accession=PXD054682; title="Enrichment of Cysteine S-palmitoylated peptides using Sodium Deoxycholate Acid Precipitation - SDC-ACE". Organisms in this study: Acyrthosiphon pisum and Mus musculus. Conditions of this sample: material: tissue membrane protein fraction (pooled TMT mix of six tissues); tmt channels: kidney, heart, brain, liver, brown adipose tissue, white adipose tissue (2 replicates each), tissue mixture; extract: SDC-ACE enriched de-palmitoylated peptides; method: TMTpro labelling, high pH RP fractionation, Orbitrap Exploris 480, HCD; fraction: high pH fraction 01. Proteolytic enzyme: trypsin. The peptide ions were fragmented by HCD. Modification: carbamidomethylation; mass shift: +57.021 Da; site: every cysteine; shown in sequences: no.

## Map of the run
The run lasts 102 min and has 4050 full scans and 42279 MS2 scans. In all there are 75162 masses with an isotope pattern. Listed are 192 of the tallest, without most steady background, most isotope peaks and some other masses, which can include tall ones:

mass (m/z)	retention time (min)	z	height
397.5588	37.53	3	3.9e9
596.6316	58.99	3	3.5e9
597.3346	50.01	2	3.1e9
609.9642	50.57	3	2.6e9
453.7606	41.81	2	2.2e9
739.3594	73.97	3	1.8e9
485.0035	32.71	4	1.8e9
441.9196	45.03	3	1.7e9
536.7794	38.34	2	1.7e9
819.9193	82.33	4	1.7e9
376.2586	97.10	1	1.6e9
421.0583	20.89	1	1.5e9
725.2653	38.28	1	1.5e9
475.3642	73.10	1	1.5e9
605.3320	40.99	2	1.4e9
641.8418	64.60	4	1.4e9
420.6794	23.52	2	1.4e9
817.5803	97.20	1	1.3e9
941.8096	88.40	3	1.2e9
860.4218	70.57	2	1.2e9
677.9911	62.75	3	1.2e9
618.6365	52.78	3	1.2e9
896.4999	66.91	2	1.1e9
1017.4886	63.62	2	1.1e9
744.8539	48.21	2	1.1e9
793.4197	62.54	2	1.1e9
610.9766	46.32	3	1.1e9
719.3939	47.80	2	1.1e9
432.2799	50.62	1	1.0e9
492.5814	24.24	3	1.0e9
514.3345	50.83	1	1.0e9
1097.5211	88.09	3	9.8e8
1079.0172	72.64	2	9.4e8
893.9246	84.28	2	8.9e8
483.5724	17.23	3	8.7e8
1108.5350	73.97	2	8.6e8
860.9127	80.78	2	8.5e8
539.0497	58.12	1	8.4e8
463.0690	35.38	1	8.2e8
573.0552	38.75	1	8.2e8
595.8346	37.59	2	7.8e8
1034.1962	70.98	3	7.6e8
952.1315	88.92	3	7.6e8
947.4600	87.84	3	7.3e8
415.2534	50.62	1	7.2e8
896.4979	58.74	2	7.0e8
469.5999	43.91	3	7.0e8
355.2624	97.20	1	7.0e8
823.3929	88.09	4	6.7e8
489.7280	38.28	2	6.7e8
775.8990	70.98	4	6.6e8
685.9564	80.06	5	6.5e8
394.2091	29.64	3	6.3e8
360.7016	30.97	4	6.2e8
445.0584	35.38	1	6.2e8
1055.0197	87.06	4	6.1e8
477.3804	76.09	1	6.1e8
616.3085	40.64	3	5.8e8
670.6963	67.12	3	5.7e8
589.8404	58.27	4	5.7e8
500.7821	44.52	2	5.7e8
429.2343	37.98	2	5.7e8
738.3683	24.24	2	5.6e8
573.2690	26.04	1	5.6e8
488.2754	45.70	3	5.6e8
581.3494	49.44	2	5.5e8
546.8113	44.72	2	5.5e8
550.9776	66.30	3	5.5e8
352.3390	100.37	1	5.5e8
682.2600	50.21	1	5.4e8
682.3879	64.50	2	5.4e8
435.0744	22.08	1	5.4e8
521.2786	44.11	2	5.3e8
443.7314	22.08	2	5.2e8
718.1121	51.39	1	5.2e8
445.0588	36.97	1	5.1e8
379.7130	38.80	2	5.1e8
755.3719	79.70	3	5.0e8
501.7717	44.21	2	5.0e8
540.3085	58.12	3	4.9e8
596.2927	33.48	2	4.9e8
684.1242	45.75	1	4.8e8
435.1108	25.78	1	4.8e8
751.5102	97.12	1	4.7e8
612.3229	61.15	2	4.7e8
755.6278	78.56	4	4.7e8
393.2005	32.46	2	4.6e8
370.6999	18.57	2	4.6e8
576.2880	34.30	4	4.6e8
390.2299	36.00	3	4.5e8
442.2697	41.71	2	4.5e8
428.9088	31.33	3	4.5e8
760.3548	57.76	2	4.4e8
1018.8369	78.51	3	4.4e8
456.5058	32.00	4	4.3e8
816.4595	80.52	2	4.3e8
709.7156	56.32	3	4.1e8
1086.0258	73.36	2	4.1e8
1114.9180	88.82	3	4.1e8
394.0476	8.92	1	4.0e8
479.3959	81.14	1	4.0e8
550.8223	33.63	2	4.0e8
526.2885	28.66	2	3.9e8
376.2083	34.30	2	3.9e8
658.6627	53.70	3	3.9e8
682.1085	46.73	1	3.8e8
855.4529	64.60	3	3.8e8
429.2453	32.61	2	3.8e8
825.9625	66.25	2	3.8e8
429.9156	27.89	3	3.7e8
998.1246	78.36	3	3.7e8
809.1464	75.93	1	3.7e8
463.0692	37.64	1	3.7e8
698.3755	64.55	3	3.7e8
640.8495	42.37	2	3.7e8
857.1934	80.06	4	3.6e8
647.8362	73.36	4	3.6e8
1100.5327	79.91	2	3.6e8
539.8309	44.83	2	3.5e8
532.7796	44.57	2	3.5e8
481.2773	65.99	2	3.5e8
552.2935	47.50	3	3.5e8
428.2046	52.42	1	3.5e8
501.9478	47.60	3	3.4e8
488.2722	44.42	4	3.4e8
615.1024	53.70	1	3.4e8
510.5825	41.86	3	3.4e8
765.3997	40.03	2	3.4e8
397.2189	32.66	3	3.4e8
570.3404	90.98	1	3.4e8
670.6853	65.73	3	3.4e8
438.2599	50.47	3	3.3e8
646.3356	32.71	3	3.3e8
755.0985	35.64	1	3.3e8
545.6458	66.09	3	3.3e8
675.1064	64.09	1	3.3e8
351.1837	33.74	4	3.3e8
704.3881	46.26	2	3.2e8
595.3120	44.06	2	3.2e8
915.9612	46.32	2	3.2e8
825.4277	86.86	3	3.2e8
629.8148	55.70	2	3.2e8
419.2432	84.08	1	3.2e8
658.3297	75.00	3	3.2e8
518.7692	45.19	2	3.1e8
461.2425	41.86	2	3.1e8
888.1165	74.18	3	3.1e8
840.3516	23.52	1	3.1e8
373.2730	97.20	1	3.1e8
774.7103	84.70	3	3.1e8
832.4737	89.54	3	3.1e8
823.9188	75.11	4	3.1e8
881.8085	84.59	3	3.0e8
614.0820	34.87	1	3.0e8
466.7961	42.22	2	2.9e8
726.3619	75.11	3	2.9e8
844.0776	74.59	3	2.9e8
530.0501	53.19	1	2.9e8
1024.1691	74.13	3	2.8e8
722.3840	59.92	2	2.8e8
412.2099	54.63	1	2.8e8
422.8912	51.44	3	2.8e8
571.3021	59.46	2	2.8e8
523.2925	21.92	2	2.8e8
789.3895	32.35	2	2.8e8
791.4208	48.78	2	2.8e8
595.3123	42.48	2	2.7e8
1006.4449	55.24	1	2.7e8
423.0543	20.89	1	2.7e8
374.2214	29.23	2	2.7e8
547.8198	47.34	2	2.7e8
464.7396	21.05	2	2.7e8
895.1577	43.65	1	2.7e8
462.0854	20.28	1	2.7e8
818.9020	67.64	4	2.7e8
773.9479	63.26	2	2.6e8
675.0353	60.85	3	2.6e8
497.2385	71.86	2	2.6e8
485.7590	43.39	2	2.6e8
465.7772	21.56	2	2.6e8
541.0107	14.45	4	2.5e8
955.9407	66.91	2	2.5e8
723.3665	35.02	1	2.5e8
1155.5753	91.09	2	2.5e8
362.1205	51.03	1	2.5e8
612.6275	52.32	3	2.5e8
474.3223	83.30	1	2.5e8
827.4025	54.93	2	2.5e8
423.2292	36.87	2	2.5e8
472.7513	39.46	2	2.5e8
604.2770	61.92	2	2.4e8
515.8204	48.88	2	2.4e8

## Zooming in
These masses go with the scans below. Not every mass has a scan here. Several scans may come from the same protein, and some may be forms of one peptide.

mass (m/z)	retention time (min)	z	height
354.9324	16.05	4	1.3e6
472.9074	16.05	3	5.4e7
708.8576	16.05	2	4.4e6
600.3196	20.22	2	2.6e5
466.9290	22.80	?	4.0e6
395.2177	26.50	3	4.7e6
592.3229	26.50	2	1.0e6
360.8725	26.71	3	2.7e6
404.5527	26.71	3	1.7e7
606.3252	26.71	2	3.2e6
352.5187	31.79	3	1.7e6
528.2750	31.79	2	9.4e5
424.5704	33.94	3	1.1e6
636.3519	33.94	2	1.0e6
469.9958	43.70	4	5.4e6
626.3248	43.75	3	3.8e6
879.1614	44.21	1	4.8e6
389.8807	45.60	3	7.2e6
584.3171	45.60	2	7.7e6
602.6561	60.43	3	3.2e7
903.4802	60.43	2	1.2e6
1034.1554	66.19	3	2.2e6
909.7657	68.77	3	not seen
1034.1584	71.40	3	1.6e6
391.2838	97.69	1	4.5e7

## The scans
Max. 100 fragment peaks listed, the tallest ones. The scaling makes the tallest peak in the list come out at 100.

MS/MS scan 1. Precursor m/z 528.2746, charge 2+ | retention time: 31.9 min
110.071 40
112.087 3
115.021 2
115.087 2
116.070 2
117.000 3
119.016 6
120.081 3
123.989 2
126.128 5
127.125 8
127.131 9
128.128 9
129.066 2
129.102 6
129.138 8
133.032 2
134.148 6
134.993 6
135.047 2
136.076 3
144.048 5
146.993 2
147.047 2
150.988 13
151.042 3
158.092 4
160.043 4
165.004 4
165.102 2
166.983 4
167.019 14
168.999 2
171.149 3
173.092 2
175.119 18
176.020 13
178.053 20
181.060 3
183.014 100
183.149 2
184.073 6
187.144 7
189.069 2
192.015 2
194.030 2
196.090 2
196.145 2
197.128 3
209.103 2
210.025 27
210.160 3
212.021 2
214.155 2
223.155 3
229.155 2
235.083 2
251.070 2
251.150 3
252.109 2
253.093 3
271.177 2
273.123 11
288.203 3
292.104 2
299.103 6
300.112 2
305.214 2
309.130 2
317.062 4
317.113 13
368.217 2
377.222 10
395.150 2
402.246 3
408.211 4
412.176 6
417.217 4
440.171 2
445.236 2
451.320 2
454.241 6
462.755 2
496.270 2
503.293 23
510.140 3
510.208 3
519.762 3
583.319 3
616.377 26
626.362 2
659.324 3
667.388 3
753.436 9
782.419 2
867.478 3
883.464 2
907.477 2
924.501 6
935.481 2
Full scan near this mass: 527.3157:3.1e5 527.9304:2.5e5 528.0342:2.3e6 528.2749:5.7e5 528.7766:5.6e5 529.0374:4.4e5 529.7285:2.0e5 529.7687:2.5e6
Best candidate: MGNHLTNLR
P(correct): 99%
Next best: none in contention
Source protein: Ferritin light chain 1 (Ftl1, P29391)
Peak annotations:
| m/z | ion |
|---|---|
| 110.071 | imm H |
| 112.087 | imm R-NH3 |
| 158.092 | y1-NH3 |
| 175.119 | y1 |
| 189.069 | b2 |
| 271.177 | y2-NH3 |
| 288.203 | y2 |
| 309.130 | int. GNH |
| 368.217 | y6-H2O++ |
| 377.222 | y6++ |
| 402.246 | y3 |
| 412.176 | a4 |
| 440.171 | b4 |
| 454.241 | y8-NH3++ |
| 462.755 | y8++ |
| 503.293 | y4 |
| 519.762 | precursor-NH3++ |
| 616.377 | y5 |
| 753.436 | y6 |
| 867.478 | y7 |
| 907.477 | y8-NH3 |
| 924.501 | y8 |

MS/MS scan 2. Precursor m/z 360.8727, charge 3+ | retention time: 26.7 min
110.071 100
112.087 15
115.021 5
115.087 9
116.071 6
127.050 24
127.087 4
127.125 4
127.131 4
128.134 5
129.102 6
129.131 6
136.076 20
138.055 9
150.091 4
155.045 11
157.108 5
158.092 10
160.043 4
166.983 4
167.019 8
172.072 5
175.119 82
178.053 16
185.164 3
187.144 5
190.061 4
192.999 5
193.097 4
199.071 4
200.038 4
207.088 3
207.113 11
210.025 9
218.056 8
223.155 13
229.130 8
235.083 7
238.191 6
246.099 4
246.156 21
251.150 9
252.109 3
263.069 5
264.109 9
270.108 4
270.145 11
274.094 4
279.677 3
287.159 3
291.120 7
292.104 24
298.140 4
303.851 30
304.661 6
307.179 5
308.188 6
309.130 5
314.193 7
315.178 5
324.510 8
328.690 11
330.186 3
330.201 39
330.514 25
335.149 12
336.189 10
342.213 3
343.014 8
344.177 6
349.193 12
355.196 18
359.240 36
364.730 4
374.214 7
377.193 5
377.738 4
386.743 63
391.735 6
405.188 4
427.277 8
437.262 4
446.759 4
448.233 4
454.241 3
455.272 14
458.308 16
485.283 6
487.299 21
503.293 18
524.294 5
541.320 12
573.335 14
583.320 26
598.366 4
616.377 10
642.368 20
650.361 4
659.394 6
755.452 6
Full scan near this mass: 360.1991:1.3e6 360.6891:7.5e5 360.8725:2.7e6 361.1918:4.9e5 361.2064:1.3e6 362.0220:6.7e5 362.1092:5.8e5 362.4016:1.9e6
Best candidate: GNHLTNLRR
P(correct): 99%
Next best: none in contention
Source protein: Ferritin light chain 1 (Ftl1, P29391)
Peak annotations:
| m/z | ion |
|---|---|
| 110.071 | imm H |
| 112.087 | imm R-NH3 |
| 155.045 | b2-NH3 |
| 157.108 | y1-H2O |
| 158.092 | y1-NH3 |
| 172.072 | b2 |
| 175.119 | y1 |
| 223.155 | int. HL-CO |
| 251.150 | int. HL |
| 252.109 | int. NH |
| 279.677 | y4++ |
| 291.120 | b3-H2O |
| 292.104 | b3-NH3 |
| 303.851 | y7+++ |
| 309.130 | b3 |
| 314.193 | y2-NH3 |
| 330.201 | y5++ |
| 355.196 | precursor-NH3+++ |
| 377.738 | y6-H2O++ |
| 386.743 | y6++ |
| 405.188 | b4-NH3 |
| 427.277 | y3-NH3 |
| 446.759 | y7-NH3++ |
| 455.272 | y7++ |
| 485.283 | int. TNLR |
| 503.293 | y8-H2O++ |
| 541.320 | y4-NH3 |
| 642.368 | y5-NH3 |
| 659.394 | y5 |
| 755.452 | y6-NH3 |

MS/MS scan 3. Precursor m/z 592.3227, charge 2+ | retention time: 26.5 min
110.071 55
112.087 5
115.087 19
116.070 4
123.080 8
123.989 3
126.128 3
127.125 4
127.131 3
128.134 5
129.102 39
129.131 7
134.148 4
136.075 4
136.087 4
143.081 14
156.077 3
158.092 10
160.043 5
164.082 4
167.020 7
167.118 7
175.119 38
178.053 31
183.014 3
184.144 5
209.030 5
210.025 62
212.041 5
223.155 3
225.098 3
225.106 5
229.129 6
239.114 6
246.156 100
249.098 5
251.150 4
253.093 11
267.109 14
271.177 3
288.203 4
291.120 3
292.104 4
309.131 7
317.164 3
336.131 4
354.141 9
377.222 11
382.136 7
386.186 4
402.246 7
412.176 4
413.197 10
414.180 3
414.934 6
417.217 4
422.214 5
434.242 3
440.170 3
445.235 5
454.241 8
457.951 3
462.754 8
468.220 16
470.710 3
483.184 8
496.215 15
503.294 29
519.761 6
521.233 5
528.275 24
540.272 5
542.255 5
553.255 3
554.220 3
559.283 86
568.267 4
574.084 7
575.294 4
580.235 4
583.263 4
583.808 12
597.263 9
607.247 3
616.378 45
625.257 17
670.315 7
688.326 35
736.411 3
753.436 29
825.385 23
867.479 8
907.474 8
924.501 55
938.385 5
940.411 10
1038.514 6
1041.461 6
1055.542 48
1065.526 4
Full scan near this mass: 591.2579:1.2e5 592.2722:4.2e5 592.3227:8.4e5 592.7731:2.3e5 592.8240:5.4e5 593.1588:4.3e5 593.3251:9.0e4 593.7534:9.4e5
Against scan 1, the neutral mass is about 128.10 Da heavier. The peaks in common include scan 1's y3, y4, y5, y6, y6++, y7, y8 and y8++. Moved by the same mass: that scan's b2 to 317.164 (b3 here), b4 to 568.267 (b5 here).
Best candidate: KMGNHLTNLR
P(correct): 99%
Next best: none in contention
Source protein: Ferritin light chain 1 (Ftl1, P29391)
Peak annotations:
| m/z | ion |
|---|---|
| 110.071 | imm H |
| 112.087 | imm R-NH3 |
| 158.092 | y1-NH3 |
| 175.119 | y1 |
| 271.177 | y2-NH3 |
| 288.203 | y2 |
| 309.131 | int. GNH |
| 317.164 | b3 |
| 377.222 | y6++ |
| 402.246 | y3 |
| 413.197 | b4-H2O |
| 414.180 | b4-NH3 |
| 422.214 | int. GNHL |
| 434.242 | y7++ |
| 440.170 | int. MGNH |
| 454.241 | y8-NH3++ |
| 462.754 | y8++ |
| 503.294 | y4 |
| 519.761 | y9-NH3++ |
| 528.275 | y9++ |
| 540.272 | a5 |
| 568.267 | b5 |
| 583.808 | precursor-NH3++ |
| 616.378 | y5 |
| 736.411 | y6-NH3 |
| 753.436 | y6 |
| 867.479 | y7 |
| 907.474 | y8-NH3 |
| 924.501 | y8 |
| 1038.514 | y9-NH3 |
| 1055.542 | y9 |

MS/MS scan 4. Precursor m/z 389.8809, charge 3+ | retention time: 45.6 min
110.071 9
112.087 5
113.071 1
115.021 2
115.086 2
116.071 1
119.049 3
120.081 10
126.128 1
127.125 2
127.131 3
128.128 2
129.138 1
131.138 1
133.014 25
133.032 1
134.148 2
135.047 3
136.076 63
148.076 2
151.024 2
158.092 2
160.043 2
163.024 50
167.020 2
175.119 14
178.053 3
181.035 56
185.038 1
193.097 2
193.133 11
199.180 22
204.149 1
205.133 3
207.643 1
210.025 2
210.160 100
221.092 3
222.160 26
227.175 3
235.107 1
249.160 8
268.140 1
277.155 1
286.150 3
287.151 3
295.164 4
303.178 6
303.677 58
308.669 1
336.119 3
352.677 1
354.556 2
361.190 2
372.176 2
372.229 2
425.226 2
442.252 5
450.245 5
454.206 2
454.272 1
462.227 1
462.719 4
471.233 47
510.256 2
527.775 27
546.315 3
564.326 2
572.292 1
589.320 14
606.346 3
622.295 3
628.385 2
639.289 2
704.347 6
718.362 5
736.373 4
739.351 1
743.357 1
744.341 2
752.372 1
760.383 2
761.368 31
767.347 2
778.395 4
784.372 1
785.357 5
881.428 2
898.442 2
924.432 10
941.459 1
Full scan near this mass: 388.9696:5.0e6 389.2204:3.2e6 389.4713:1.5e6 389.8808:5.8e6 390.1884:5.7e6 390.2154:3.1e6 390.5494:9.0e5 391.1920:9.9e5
Best candidate: ILYGDFRQR
P(correct): 99%
Next best: none in contention
Source protein: Myosin-6 (Myh6, Q02566) (or a close relative)
Peak annotations:
| m/z | ion |
|---|---|
| 112.087 | imm R-NH3 |
| 120.081 | imm F |
| 136.076 | imm Y |
| 158.092 | y1-NH3 |
| 175.119 | y1 |
| 193.097 | int. YG-CO |
| 199.180 | a2 |
| 221.092 | int. YG |
| 227.175 | b2 |
| 249.160 | int. LY-CO |
| 277.155 | int. LY |
| 286.150 | y2-NH3 |
| 295.164 | y4-NH3++ |
| 303.178 | y2 |
| 303.677 | y4++ |
| 336.119 | int. YGD |
| 352.677 | y5-NH3++ |
| 361.190 | y5++ |
| 372.229 | b3-H2O |
| 442.252 | y3-NH3 |
| 462.227 | y7-H2O++ |
| 462.719 | y7-NH3++ |
| 471.233 | y7++ |
| 527.775 | y8++ |
| 589.320 | y4-NH3 |
| 606.346 | y4 |
| 704.347 | y5-NH3 |
| 760.383 | y6-H2O |
| 761.368 | y6-NH3 |
| 778.395 | y6 |
| 924.432 | y7-NH3 |
| 941.459 | y7 |

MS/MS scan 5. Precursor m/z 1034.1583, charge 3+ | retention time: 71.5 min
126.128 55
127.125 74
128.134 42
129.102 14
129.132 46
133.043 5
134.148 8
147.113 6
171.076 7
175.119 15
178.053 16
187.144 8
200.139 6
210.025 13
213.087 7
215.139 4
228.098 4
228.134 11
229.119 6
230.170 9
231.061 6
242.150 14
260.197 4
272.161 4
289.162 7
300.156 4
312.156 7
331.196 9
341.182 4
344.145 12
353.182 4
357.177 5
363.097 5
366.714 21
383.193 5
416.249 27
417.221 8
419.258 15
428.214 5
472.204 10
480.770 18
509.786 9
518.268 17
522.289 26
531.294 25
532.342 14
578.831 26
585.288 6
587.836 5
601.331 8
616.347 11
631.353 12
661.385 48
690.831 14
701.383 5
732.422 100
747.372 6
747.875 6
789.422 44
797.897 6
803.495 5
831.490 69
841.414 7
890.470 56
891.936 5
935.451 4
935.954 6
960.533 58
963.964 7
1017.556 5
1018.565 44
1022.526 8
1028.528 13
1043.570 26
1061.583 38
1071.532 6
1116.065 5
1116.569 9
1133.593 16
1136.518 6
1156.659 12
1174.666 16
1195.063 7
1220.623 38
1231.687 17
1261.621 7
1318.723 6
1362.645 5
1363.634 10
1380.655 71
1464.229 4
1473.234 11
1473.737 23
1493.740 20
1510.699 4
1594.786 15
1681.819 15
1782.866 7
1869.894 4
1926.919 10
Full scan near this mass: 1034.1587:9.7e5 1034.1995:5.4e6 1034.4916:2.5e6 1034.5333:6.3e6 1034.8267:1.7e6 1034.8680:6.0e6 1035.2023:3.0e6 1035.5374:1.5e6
Best candidate: N[Deamidated]DLQLQVQAEQDNLNDAEERCDQLIK
P(correct): 65%
Next best: other [35%]
Source protein: Myosin-6 (Myh6, Q02566), if the peptide is right
Peak annotations:
| m/z | ion |
|---|---|
| 129.102 | y1-H2O |
| 133.043 | imm C(cam) |
| 147.113 | y1 |
| 187.144 | y3++ |
| 231.061 | b2 |
| 260.197 | y2 |
| 344.145 | b3 |
| 472.204 | b4 |
| 585.288 | b5 |
| 1136.518 | y19-NH3++ |
| 1261.621 | y10 |

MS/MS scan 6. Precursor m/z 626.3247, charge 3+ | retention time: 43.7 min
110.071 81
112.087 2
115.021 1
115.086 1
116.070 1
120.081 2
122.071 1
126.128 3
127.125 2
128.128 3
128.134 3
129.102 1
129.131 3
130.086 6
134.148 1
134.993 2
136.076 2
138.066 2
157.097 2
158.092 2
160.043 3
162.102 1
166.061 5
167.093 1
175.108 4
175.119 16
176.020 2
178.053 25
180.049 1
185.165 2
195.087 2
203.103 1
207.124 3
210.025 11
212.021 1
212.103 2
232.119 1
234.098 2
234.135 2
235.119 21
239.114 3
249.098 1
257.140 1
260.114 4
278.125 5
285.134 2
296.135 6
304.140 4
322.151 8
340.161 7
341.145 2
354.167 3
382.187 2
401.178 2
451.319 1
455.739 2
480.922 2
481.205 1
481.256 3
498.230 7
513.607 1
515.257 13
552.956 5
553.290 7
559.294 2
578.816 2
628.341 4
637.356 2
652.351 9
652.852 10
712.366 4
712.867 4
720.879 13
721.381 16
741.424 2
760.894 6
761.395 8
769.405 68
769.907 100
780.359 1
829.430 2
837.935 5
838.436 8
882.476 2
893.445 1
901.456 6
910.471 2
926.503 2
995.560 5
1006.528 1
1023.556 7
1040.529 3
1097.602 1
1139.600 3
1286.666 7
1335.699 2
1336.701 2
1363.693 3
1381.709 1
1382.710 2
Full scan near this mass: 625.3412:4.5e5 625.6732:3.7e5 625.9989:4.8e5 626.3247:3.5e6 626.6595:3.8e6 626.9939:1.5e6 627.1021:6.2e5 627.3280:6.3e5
Best candidate: TTHPHFVRCIIPNER
P(correct): 99%
Next best: none in contention
Source protein: Myosin-6 (Myh6, Q02566)
Peak annotations:
| m/z | ion |
|---|---|
| 110.071 | imm H |
| 112.087 | imm R-NH3 |
| 120.081 | imm F |
| 158.092 | y1-NH3 |
| 175.108 | a2 |
| 175.119 | y1 |
| 203.103 | b2 |
| 207.124 | int. HP-CO |
| 212.103 | int. PN |
| 235.119 | int. HP |
| 239.114 | int. TH |
| 257.140 | int. HF-CO |
| 285.134 | int. HF |
| 322.151 | b3-H2O |
| 340.161 | b3 |
| 341.145 | int. PNE |
| 382.187 | int. PHF |
| 401.178 | y3-NH3 |
| 481.256 | int. PHFV |
| 498.230 | y4-NH3 |
| 515.257 | y4 |
| 578.816 | y9++ |
| 628.341 | y5 |
| 637.356 | int. PHFVR |
| 652.351 | y10++ |
| 652.852 | y10++ 13C |
| 712.366 | y11-NH3++ |
| 712.867 | y11-NH3++ 13C |
| 720.879 | y11++ |
| 721.381 | b12-H2O++ |
| 741.424 | y6 |
| 760.894 | y12-NH3++ |
| 761.395 | y12-NH3++ 13C |
| 769.405 | y12++ |
| 769.907 | y12++ 13C |
| 837.935 | y13++ |
| 838.436 | y13++ 13C |
| 901.456 | y7 |
| 1040.529 | y8-NH3 |
| 1139.600 | y9-NH3 |
| 1286.666 | y10-NH3 |

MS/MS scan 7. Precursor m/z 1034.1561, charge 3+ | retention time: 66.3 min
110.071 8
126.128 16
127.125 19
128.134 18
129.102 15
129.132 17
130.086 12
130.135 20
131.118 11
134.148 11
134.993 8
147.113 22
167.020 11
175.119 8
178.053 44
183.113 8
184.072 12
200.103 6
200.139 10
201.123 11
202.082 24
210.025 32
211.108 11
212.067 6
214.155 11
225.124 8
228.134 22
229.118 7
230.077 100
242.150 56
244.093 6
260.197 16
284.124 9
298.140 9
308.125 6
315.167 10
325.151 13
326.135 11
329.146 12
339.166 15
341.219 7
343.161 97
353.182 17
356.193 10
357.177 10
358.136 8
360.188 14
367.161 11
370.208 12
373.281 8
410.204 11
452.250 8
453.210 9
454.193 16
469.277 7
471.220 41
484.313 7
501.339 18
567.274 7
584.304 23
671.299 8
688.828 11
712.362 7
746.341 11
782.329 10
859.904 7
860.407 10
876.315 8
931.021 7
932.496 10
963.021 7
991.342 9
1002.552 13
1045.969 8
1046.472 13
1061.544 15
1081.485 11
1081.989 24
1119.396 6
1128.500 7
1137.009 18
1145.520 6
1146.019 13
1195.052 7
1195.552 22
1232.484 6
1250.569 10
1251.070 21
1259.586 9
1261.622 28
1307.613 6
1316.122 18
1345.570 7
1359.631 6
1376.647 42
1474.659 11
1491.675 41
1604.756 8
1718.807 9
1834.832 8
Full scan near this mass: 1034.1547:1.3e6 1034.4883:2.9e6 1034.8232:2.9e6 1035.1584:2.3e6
Best candidate: NDLQLQVQAEQDNLN[Deamidated]DAEERCDQLIK
P(correct): 99%
Next best: none in contention
Source protein: Myosin-6 (Myh6, Q02566)
Peak annotations:
| m/z | ion |
|---|---|
| 129.102 | y1-H2O |
| 130.086 | y1-NH3 |
| 147.113 | y1 |
| 200.103 | int. QA |
| 200.139 | int. QV-CO |
| 201.123 | int. DL-CO |
| 202.082 | a2 |
| 212.067 | b2-H2O |
| 214.155 | int. LQ-CO |
| 228.134 | int. QV |
| 229.118 | int. DL |
| 230.077 | b2 |
| 242.150 | int. LQ |
| 244.093 | int. QD |
| 260.197 | y2 |
| 315.167 | a3 |
| 325.151 | b3-H2O |
| 326.135 | b3-NH3 |
| 329.146 | int. QAE |
| 341.219 | int. LQV |
| 343.161 | b3 |
| 356.193 | int. QVQ |
| 357.177 | int. DLQ |
| 358.136 | int. QDN |
| 370.208 | int. QLQ |
| 373.281 | y3 |
| 453.210 | b4-H2O |
| 454.193 | b4-NH3 |
| 469.277 | int. QLQV |
| 471.220 | b4 |
| 484.313 | y4-NH3 |
| 501.339 | y4 |
| 567.274 | b5-NH3 |
| 584.304 | b5 |
| 688.828 | y11++ |
| 712.362 | b6 |
| 746.341 | y12++ |
| 859.904 | y14++ |
| 860.407 | y14++ 13C |
| 932.496 | y7 |
| 1045.969 | y17++ |
| 1046.472 | y17++ 13C |
| 1061.544 | y8 |
| 1081.485 | y18++ |
| 1081.989 | y18++ 13C |
| 1137.009 | y19-NH3++ |
| 1145.520 | y19++ |
| 1146.019 | y19++ 13C |
| 1195.052 | y20++ |
| 1250.569 | y21-NH3++ |
| 1251.070 | y21-NH3++ 13C |
| 1261.622 | y10 |
| 1359.631 | y11-NH3 |
| 1376.647 | y11 |
| 1474.659 | y12-NH3 |
| 1491.675 | y12 |
| 1604.756 | y13 |
| 1718.807 | y14 |

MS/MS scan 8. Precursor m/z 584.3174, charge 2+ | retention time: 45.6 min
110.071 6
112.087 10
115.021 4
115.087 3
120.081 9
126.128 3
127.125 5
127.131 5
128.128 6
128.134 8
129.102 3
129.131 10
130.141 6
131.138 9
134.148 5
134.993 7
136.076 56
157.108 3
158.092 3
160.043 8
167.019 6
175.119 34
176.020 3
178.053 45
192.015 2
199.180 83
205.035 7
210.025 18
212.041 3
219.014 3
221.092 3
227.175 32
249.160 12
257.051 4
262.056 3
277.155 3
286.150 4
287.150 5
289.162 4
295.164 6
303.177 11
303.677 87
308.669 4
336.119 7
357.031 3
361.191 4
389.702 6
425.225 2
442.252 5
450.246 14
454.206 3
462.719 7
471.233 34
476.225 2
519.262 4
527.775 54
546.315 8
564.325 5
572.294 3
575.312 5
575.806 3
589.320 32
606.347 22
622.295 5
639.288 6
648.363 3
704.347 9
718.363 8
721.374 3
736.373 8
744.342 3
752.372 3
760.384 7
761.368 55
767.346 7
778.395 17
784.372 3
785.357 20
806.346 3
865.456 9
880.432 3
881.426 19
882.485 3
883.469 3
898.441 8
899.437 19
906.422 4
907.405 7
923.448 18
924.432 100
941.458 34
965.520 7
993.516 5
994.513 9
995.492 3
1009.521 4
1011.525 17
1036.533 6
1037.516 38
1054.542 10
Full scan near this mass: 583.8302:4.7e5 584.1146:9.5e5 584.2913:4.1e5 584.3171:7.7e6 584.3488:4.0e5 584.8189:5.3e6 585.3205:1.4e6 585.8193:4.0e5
The same neutral mass as scan 4, at another charge and at about the same time. The peaks in common include that scan's y2, y4, y4++, y5++, y6, y7, y7++ and y8++.
Best candidate: ILYGDFRQR
P(correct): 99%
Next best: none in contention
Source protein: Myosin-6 (Myh6, Q02566) (or a close relative)
Peak annotations:
| m/z | ion |
|---|---|
| 112.087 | imm R-NH3 |
| 120.081 | imm F |
| 136.076 | imm Y |
| 157.108 | y1-H2O |
| 158.092 | y1-NH3 |
| 175.119 | y1 |
| 199.180 | a2 |
| 221.092 | int. YG |
| 227.175 | b2 |
| 249.160 | int. LY-CO |
| 277.155 | int. LY |
| 286.150 | y2-NH3 |
| 295.164 | y4-NH3++ |
| 303.177 | y2 |
| 303.677 | y4++ |
| 336.119 | int. YGD |
| 361.191 | y5++ |
| 389.702 | y6++ |
| 442.252 | y3-NH3 |
| 462.719 | y7-NH3++ |
| 471.233 | y7++ |
| 476.225 | int. GDFR |
| 519.262 | y8-NH3++ |
| 527.775 | y8++ |
| 575.312 | precursor-H2O++ |
| 575.806 | precursor-NH3++ |
| 589.320 | y4-NH3 |
| 606.347 | y4 |
| 704.347 | y5-NH3 |
| 721.374 | y5 |
| 760.384 | y6-H2O |
| 761.368 | y6-NH3 |
| 778.395 | y6 |
| 865.456 | b7 |
| 923.448 | y7-H2O |
| 924.432 | y7-NH3 |
| 941.458 | y7 |
| 965.520 | a8 |
| 993.516 | b8 |
| 1036.533 | y8-H2O |
| 1037.516 | y8-NH3 |
| 1054.542 | y8 |

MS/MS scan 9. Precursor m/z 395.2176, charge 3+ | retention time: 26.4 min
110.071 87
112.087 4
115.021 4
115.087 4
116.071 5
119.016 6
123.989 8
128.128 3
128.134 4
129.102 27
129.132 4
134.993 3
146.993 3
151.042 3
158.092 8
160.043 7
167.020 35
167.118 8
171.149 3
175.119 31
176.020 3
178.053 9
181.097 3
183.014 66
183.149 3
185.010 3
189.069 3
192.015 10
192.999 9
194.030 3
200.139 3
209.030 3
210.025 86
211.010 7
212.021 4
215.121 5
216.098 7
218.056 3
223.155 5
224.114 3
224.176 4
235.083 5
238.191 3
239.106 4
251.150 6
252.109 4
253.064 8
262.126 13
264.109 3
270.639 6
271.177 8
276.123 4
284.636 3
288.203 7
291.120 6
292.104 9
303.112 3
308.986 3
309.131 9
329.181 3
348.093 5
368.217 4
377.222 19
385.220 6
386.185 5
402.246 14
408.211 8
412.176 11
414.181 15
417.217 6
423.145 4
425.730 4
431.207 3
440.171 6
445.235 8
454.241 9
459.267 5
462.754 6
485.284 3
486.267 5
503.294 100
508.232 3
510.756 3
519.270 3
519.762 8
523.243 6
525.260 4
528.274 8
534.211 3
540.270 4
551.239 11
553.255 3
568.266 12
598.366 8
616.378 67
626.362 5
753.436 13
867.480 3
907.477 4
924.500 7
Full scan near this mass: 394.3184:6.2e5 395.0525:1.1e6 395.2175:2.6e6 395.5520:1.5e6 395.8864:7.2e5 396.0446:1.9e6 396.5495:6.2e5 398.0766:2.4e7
The same neutral mass as scan 3, in a different charge state and at about the same time. Shared peaks include that scan's y4, y5, y6, y6++, y7, y8, y8++ and y9++.
Best candidate: KMGNHLTNLR
P(correct): 99%
Next best: none in contention
Source protein: Ferritin light chain 1 (Ftl1, P29391)
Peak annotations:
| m/z | ion |
|---|---|
| 110.071 | imm H |
| 112.087 | imm R-NH3 |
| 158.092 | y1-NH3 |
| 175.119 | y1 |
| 189.069 | int. MG |
| 216.098 | int. TN |
| 223.155 | int. HL-CO |
| 224.114 | int. NH-CO |
| 251.150 | int. HL |
| 252.109 | int. NH |
| 271.177 | y2-NH3 |
| 276.123 | b5-NH3++ |
| 284.636 | b5++ |
| 288.203 | y2 |
| 303.112 | int. MGN |
| 309.131 | int. GNH |
| 329.181 | int. LTN |
| 368.217 | y6-H2O++ |
| 377.222 | y6++ |
| 385.220 | y3-NH3 |
| 402.246 | y3 |
| 414.181 | b4-NH3 |
| 425.730 | y7-NH3++ |
| 431.207 | b4 |
| 440.171 | int. MGNH |
| 454.241 | y8-NH3++ |
| 462.754 | y8++ |
| 485.284 | y4-H2O |
| 486.267 | y4-NH3 |
| 503.294 | y4 |
| 519.270 | y9-H2O++ |
| 519.762 | y9-NH3++ |
| 528.274 | y9++ |
| 540.270 | a5 |
| 551.239 | b5-NH3 |
| 568.266 | b5 |
| 598.366 | y5-H2O |
| 616.378 | y5 |
| 753.436 | y6 |
| 867.480 | y7 |
| 907.477 | y8-NH3 |
| 924.500 | y8 |

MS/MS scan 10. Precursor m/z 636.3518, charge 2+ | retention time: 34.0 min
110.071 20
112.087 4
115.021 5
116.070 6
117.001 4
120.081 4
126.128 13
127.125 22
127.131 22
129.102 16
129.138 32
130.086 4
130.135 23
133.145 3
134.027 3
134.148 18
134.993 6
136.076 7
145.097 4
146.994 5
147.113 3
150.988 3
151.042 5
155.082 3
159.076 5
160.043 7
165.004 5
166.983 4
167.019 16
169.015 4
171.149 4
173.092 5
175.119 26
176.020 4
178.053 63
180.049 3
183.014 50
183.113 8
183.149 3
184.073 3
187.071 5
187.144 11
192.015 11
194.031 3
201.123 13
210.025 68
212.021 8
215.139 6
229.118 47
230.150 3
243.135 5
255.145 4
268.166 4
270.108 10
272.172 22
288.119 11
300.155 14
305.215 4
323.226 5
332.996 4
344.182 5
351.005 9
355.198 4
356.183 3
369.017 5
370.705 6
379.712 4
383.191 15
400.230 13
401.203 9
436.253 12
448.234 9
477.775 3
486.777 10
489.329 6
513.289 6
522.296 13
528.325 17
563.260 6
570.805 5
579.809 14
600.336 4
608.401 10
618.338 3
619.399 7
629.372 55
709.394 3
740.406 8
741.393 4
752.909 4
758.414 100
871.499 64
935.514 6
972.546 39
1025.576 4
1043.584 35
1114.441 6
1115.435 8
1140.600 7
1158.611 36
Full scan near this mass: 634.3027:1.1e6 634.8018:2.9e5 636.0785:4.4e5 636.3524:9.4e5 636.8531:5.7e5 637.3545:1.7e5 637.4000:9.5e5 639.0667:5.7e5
Best candidate: IN[Deamidated]ATLETKQPR
P(correct): 99%
Next best: none in contention
Source protein: Myosin-6 (Myh6, Q02566) (or a close relative)
Peak annotations:
| m/z | ion |
|---|---|
| 112.087 | imm R-NH3 |
| 145.097 | int. AT-CO |
| 155.082 | int. AT-H2O |
| 159.076 | int. N[Deamidated]A-CO |
| 173.092 | int. AT |
| 175.119 | y1 |
| 187.071 | int. N[Deamidated]A |
| 187.144 | int. TL-CO |
| 201.123 | a2 |
| 215.139 | int. TL |
| 229.118 | b2 |
| 230.150 | int. TK |
| 243.135 | int. LE |
| 255.145 | y2-NH3 |
| 270.108 | int. N[Deamidated]AT-H2O |
| 272.172 | y2 |
| 288.119 | int. N[Deamidated]AT |
| 300.155 | b3 |
| 344.182 | int. TLE |
| 370.705 | y6-H2O++ |
| 379.712 | y6++ |
| 383.191 | b4-H2O |
| 400.230 | y3 |
| 401.203 | b4 |
| 436.253 | y7++ |
| 477.775 | y8-H2O++ |
| 486.777 | y8++ |
| 513.289 | y9-H2O++ |
| 522.296 | y9++ |
| 528.325 | y4 |
| 570.805 | y10-H2O++ |
| 579.809 | y10++ |
| 629.372 | y5 |
| 740.406 | y6-H2O |
| 741.393 | y6-NH3 |
| 758.414 | y6 |
| 871.499 | y7 |
| 972.546 | y8 |
| 1025.576 | y9-H2O |
| 1043.584 | y9 |
| 1140.600 | y10-H2O |
| 1158.611 | y10 |

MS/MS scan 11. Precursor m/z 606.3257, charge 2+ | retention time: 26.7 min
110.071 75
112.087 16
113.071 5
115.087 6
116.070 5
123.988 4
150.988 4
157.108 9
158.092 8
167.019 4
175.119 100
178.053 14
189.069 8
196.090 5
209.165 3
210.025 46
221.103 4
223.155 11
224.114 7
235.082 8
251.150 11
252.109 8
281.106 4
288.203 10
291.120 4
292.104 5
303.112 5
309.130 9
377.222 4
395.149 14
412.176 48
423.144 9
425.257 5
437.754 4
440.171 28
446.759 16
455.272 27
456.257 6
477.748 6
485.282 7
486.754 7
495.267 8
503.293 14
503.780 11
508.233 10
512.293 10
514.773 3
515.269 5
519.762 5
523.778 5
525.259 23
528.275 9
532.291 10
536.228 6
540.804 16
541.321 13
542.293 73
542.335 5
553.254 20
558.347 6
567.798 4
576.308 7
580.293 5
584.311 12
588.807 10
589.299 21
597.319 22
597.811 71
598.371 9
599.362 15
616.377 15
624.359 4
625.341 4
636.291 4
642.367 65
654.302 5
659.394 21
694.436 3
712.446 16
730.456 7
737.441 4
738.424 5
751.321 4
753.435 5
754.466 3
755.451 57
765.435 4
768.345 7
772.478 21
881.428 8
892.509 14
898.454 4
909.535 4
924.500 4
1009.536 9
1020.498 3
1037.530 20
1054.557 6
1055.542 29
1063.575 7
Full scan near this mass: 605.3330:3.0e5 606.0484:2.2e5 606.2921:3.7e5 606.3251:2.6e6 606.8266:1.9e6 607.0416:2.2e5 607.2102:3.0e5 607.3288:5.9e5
Compared with scan 2, this peptide measures about 131.04 Da heavier. The two peak together, so the shorter may have broken off the longer in the ion source. Shared peaks include scan 2's y1, y5 and y7++. Moved by the same mass: that scan's b2 to 303.112 (b3 here), b3 to 440.171 (b4 here).
Best candidate: MGNHLTNLRR
P(correct): 99%
Next best: none in contention
Source protein: Ferritin light chain 1 (Ftl1, P29391)
Peak annotations:
| m/z | ion |
|---|---|
| 110.071 | imm H |
| 112.087 | imm R-NH3 |
| 157.108 | y1-H2O |
| 158.092 | y1-NH3 |
| 175.119 | y1 |
| 189.069 | b2 |
| 223.155 | int. HL-CO |
| 224.114 | int. NH-CO |
| 251.150 | int. HL |
| 252.109 | int. NH |
| 303.112 | b3 |
| 309.130 | int. GNH |
| 412.176 | a4 |
| 423.144 | b4-NH3 |
| 440.171 | b4 |
| 446.759 | y7-NH3++ |
| 455.272 | y7++ |
| 485.282 | int. TNLR |
| 503.293 | y8-H2O++ |
| 503.780 | y8-NH3++ |
| 512.293 | y8++ |
| 525.259 | a5 |
| 532.291 | y9-NH3++ |
| 536.228 | b5-NH3 |
| 540.804 | y9++ |
| 541.321 | y4-NH3 |
| 553.254 | b5 |
| 558.347 | y4 |
| 597.319 | precursor-H2O++ |
| 597.811 | precursor-NH3++ |
| 636.291 | b6-H2O |
| 642.367 | y5-NH3 |
| 654.302 | b6 |
| 659.394 | y5 |
| 751.321 | b7-NH3 |
| 754.466 | y6-H2O |
| 755.451 | y6-NH3 |
| 768.345 | b7 |
| 772.478 | y6 |
| 881.428 | b8 |
| 892.509 | y7-NH3 |
| 909.535 | y7 |
| 1009.536 | a9 |
| 1020.498 | b9-NH3 |
| 1037.530 | b9 |
| 1063.575 | y9-NH3 |

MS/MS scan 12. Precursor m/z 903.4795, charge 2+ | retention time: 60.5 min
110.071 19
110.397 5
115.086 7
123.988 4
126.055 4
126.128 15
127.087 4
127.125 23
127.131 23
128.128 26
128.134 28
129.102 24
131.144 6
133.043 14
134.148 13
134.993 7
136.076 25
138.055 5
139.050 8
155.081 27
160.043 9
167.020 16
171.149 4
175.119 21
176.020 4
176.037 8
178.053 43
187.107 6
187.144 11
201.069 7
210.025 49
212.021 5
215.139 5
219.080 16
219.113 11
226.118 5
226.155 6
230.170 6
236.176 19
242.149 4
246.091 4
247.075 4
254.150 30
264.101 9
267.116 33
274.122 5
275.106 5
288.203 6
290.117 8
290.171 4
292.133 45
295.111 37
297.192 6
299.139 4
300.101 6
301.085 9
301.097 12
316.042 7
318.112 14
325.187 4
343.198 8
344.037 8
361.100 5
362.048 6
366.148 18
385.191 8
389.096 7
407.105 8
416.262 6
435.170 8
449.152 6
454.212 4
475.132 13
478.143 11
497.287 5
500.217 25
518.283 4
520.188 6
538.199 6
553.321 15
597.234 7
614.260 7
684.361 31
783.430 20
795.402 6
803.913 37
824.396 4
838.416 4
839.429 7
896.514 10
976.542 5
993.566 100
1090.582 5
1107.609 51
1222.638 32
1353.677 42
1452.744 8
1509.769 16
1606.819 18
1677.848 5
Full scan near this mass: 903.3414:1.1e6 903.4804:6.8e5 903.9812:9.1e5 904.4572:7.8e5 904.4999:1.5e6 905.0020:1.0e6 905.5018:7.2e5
Best candidate: KAPGVMDNPLVMHQLR
P(correct): 99%
Next best: none in contention
Source protein: Myosin-6 (Myh6, Q02566)
Peak annotations:
| m/z | ion |
|---|---|
| 110.071 | imm H |
| 175.119 | y1 |
| 226.118 | int. APG |
| 254.150 | int. PGV |
| 288.203 | y2 |
| 297.192 | b3 |
| 325.187 | int. NPL |
| 385.191 | int. PGVM |
| 416.262 | y3 |
| 497.287 | y8++ |
| 500.217 | int. PGVMD |
| 553.321 | y4 |
| 614.260 | int. PGVMDN |
| 684.361 | y5 |
| 783.430 | y6 |
| 795.402 | y14-NH3++ |
| 803.913 | y14++ |
| 839.429 | y15++ |
| 896.514 | y7 |
| 976.542 | y8-NH3 |
| 993.566 | y8 |
| 1090.582 | y9-NH3 |
| 1107.609 | y9 |
| 1222.638 | y10 |
| 1353.677 | y11 |
| 1452.744 | y12 |
| 1509.769 | y13 |
| 1606.819 | y14 |
| 1677.848 | y15 |

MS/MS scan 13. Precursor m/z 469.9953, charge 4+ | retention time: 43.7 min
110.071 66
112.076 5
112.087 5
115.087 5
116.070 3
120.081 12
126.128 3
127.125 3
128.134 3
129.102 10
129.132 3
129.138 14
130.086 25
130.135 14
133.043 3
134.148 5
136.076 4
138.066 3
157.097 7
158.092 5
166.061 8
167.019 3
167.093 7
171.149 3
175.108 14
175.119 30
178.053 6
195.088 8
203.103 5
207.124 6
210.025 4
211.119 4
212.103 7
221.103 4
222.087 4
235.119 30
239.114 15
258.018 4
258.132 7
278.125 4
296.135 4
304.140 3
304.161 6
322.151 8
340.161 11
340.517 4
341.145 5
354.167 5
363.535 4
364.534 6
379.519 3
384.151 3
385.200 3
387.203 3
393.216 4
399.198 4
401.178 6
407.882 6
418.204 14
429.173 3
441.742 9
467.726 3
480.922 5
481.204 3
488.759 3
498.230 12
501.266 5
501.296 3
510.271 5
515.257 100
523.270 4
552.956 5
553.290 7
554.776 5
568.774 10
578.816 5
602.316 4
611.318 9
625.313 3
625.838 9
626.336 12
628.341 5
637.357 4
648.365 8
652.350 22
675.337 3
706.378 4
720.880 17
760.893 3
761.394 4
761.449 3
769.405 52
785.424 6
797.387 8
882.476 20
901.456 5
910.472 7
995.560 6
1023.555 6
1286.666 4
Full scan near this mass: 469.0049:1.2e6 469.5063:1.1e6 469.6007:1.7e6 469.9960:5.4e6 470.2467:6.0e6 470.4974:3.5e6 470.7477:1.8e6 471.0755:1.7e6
Same neutral mass as scan 6, in a different charge state and at about the same time. Shared peaks include that scan's y1, y4, y5, y7, y9++, y10++, y11++ and y12++.
Best candidate: TTHPHFVRCIIPNER
P(correct): 99%
Next best: none in contention
Source protein: Myosin-6 (Myh6, Q02566)
Peak annotations:
| m/z | ion |
|---|---|
| 110.071 | imm H |
| 112.087 | imm R-NH3 |
| 120.081 | imm F |
| 133.043 | imm C(cam) |
| 158.092 | y1-NH3 |
| 175.108 | a2 |
| 175.119 | y1 |
| 203.103 | b2 |
| 207.124 | int. HP-CO |
| 211.119 | int. TH-CO |
| 212.103 | int. PN |
| 221.103 | int. TH-H2O |
| 235.119 | int. HP |
| 239.114 | int. TH |
| 258.132 | y4++ |
| 304.161 | y2 |
| 322.151 | b3-H2O |
| 340.161 | b3 |
| 341.145 | int. PNE |
| 379.519 | b9+++ |
| 387.203 | int. CII |
| 401.178 | y3-NH3 |
| 418.204 | y3 |
| 480.922 | y11+++ |
| 488.759 | b8++ |
| 498.230 | y4-NH3 |
| 515.257 | y4 |
| 568.774 | b9++ |
| 578.816 | y9++ |
| 611.318 | y5-NH3 |
| 625.313 | b10++ |
| 628.341 | y5 |
| 637.357 | int. PHFVR |
| 652.350 | y10++ |
| 720.880 | y11++ |
| 760.893 | y12-NH3++ |
| 761.394 | y12-NH3++ 13C |
| 769.405 | y12++ |
| 797.387 | int. PHFVRC |
| 901.456 | y7 |
| 1286.666 | y10-NH3 |

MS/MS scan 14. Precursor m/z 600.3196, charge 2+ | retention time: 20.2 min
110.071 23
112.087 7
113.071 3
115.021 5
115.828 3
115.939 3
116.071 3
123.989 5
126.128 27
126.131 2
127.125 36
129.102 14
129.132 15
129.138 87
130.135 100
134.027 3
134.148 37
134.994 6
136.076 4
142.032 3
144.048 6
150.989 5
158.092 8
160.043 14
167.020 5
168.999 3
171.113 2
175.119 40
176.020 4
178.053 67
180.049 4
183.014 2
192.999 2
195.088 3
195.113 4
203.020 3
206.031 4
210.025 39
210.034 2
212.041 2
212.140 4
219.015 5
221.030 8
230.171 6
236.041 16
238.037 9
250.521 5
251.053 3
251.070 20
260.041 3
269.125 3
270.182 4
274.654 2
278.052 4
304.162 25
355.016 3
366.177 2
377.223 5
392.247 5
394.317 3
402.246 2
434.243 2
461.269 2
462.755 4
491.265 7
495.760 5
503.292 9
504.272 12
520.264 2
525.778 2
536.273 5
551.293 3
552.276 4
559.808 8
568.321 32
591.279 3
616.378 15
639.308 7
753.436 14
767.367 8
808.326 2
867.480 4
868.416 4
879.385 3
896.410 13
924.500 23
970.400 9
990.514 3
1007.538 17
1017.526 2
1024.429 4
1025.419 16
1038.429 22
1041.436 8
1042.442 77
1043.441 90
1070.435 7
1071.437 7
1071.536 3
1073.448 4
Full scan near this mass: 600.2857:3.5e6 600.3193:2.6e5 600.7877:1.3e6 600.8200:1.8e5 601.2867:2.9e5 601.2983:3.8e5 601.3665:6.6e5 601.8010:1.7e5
Against scan 9, this peptide measures about 15.99 Da heavier. Recurring here: that scan's y3, y4, y5, y6, y6++, y7, y8 and y8++. Moved by the same mass, divided by the ion's charge: scan 9's y9++ to 536.273.
Best candidate: KM[Oxidation]GNHLTNLR
P(correct): 90%
Next best: none in contention
Source protein: Ferritin light chain 1 (Ftl1, P29391)
Peak annotations:
| m/z | ion |
|---|---|
| 110.071 | imm H |
| 112.087 | imm R-NH3 |
| 158.092 | y1-NH3 |
| 175.119 | y1 |
| 212.140 | b2-CH4SO |
| 377.223 | y6++ |
| 402.246 | y3 |
| 434.243 | y7++ |
| 462.755 | y8++ |
| 503.292 | y4 |
| 504.272 | y9-CH4SO++ |
| 520.264 | b5-CH4SO |
| 536.273 | y9++ |
| 568.321 | precursor-CH4SO++ |
| 616.378 | y5 |
| 753.436 | y6 |
| 867.480 | y7 |
| 924.500 | y8 |
| 1007.538 | y9-CH4SO |
| 1071.536 | y9 |

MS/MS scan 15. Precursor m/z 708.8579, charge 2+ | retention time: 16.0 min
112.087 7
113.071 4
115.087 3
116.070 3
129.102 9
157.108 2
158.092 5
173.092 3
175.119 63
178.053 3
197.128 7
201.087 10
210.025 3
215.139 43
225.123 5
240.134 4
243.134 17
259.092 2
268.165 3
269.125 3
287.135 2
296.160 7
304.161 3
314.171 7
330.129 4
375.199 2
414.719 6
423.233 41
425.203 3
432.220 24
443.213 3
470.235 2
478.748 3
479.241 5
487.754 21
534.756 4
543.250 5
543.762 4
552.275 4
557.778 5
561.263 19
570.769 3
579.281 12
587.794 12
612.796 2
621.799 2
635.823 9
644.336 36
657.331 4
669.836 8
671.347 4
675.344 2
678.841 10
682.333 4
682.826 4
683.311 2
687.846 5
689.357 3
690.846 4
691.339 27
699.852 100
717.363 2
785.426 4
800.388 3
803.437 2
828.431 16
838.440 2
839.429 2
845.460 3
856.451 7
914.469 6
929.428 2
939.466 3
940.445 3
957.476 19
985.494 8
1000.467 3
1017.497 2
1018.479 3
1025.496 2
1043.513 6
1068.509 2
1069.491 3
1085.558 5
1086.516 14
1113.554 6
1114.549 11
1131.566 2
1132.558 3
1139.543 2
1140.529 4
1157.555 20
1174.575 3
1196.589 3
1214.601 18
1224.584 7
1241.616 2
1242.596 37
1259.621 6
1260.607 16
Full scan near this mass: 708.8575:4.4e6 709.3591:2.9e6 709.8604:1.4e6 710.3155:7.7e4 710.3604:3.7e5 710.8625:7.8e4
Best candidate: ELAEEKREGAER
P(correct): 99%
Next best: none in contention
Source protein: Ferritin light chain 1 (Ftl1, P29391)
Peak annotations:
| m/z | ion |
|---|---|
| 112.087 | imm R-NH3 |
| 157.108 | y1-H2O |
| 158.092 | y1-NH3 |
| 173.092 | int. AE-CO |
| 175.119 | y1 |
| 201.087 | int. AE |
| 215.139 | a2 |
| 225.123 | b2-H2O |
| 243.134 | b2 |
| 259.092 | int. EE |
| 287.135 | y2-NH3 |
| 296.160 | b3-H2O |
| 304.161 | y2 |
| 314.171 | b3 |
| 330.129 | int. AEE |
| 375.199 | y3 |
| 414.719 | y7-NH3++ |
| 423.233 | y7++ |
| 425.203 | b4-H2O |
| 432.220 | y4 |
| 443.213 | b4 |
| 478.748 | y8-H2O++ |
| 479.241 | y8-NH3++ |
| 487.754 | y8++ |
| 543.250 | y5-H2O |
| 543.762 | y9-NH3++ |
| 552.275 | y9++ |
| 561.263 | y5 |
| 579.281 | y10-NH3++ |
| 587.794 | y10++ |
| 612.796 | b11-H2O++ |
| 621.799 | b11++ |
| 635.823 | y11-NH3++ |
| 644.336 | y11++ |
| 699.852 | precursor-H2O++ |
| 717.363 | y6 |
| 828.431 | y7-NH3 |
| 838.440 | b7-H2O |
| 839.429 | b7-NH3 |
| 845.460 | y7 |
| 856.451 | b7 |
| 957.476 | y8-NH3 |
| 985.494 | b8 |
| 1025.496 | b9-NH3 |
| 1085.558 | a10 |
| 1086.516 | y9-NH3 |
| 1113.554 | b10 |
| 1157.555 | y10-NH3 |
| 1174.575 | y10 |
| 1214.601 | a11 |
| 1224.584 | b11-H2O |
| 1242.596 | b11 |

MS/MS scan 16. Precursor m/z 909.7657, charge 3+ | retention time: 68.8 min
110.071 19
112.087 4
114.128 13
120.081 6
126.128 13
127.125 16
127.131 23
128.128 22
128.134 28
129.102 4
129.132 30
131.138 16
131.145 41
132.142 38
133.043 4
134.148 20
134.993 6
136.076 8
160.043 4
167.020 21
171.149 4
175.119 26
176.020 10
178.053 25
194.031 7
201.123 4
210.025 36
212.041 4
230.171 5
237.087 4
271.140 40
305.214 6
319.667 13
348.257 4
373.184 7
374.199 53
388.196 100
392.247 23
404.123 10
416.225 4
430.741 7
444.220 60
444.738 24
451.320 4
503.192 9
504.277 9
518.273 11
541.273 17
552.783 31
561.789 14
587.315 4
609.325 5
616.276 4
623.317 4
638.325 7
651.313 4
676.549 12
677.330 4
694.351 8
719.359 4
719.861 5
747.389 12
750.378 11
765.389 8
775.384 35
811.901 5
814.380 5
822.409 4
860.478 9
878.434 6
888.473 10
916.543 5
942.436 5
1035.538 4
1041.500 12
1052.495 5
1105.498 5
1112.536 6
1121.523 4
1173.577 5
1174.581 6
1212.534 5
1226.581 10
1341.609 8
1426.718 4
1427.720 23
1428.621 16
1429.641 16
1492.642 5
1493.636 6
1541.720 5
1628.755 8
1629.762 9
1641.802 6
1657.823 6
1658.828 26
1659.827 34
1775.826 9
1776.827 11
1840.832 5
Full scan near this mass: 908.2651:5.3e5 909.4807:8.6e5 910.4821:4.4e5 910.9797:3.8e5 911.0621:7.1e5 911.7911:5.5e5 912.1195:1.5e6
Best candidate: RSEAPPHIFSISDNAYQYM[Oxidation]LTDR
P(correct): 99%
Next best: none in contention
Source protein: Myosin-6 (Myh6, Q02566) (or a close relative)
Peak annotations:
| m/z | ion |
|---|---|
| 110.071 | imm H |
| 112.087 | imm R-NH3 |
| 120.081 | imm F |
| 136.076 | imm Y |
| 175.119 | y1 |
| 271.140 | b5++ |
| 319.667 | b6++ |
| 373.184 | b3 |
| 388.196 | b7++ |
| 416.225 | a4 |
| 444.220 | b4 |
| 444.738 | b8++ |
| 504.277 | y4 |
| 518.273 | b9++ |
| 541.273 | b5 |
| 552.783 | b10-H2O++ |
| 561.789 | b10++ |
| 587.315 | y5-CH4SO |
| 609.325 | b11-H2O++ |
| 638.325 | b6 |
| 651.313 | y5 |
| 719.359 | b13++ |
| 719.861 | b13++ 13C |
| 747.389 | a7 |
| 750.378 | y6-CH4SO |
| 775.384 | b7 |
| 811.901 | b15++ |
| 814.380 | y6 |
| 860.478 | a8 |
| 878.434 | y7-CH4SO |
| 888.473 | b8 |
| 942.436 | y7 |
| 1035.538 | b9 |
| 1041.500 | y8-CH4SO |
| 1105.498 | y8 |
| 1112.536 | y9-CH4SO |
| 1226.581 | y10-CH4SO |
| 1341.609 | y11-CH4SO |
| 1492.642 | y12 |
| 1493.636 | y12 13C |
| 1541.720 | y13-CH4SO |
| 1628.755 | y14-CH4SO |
| 1629.762 | y14-CH4SO 13C |
| 1775.826 | y15-CH4SO |
| 1776.827 | y15-CH4SO 13C |

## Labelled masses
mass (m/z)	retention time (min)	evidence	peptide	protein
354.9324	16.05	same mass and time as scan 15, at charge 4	ELAEEKREGAER	Ftl1
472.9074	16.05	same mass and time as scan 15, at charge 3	ELAEEKREGAER	Ftl1
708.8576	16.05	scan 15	ELAEEKREGAER	Ftl1
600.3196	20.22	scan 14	KM[Oxidation]GNHLTNLR	Ftl1
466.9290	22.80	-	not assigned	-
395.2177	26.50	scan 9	KMGNHLTNLR	Ftl1
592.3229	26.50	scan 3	KMGNHLTNLR	Ftl1
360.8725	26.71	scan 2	GNHLTNLRR	Ftl1
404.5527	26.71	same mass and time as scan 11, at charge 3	MGNHLTNLRR	Ftl1
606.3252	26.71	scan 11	MGNHLTNLRR	Ftl1
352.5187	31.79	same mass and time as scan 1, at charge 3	MGNHLTNLR	Ftl1
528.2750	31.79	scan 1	MGNHLTNLR	Ftl1
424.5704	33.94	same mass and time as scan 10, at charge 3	IN[Deamidated]ATLETKQPR	Myh6 (or a close relative)
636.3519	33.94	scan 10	IN[Deamidated]ATLETKQPR	Myh6 (or a close relative)
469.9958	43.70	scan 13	TTHPHFVRCIIPNER	Myh6
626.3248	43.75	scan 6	TTHPHFVRCIIPNER	Myh6
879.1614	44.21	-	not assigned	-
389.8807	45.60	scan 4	ILYGDFRQR	Myh6 (or a close relative)
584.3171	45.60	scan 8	ILYGDFRQR	Myh6 (or a close relative)
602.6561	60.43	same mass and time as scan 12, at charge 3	KAPGVMDNPLVMHQLR	Myh6
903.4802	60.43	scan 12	KAPGVMDNPLVMHQLR	Myh6
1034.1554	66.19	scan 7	NDLQLQVQAEQDNLN[Deamidated]DAEERCDQLIK	Myh6
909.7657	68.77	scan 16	RSEAPPHIFSISDNAYQYM[Oxidation]LTDR	Myh6 (or a close relative)
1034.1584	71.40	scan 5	N[Deamidated]DLQLQVQAEQDNLNDAEERCDQLIK (uncertain)	Myh6, if the peptide is right
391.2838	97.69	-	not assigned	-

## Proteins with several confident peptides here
- Scans 1, 2, 3, 9, 11, 14 and 15: 5 peptides of Ferritin light chain 1 (Ftl1, P29391). These scans cover residues 54-65 and 144-154 of its 183 residues.
- Scans 4, 6, 7, 8, 10, 12, 13 and 16: 6 peptides of Myosin-6 (Myh6, Q02566). These scans cover residues 147-169, 444-454, 666-696, 715-723 and 887-912 of its 1938 residues. 3 of the peptides could also come from a close relative. Scan 5 may belong here too.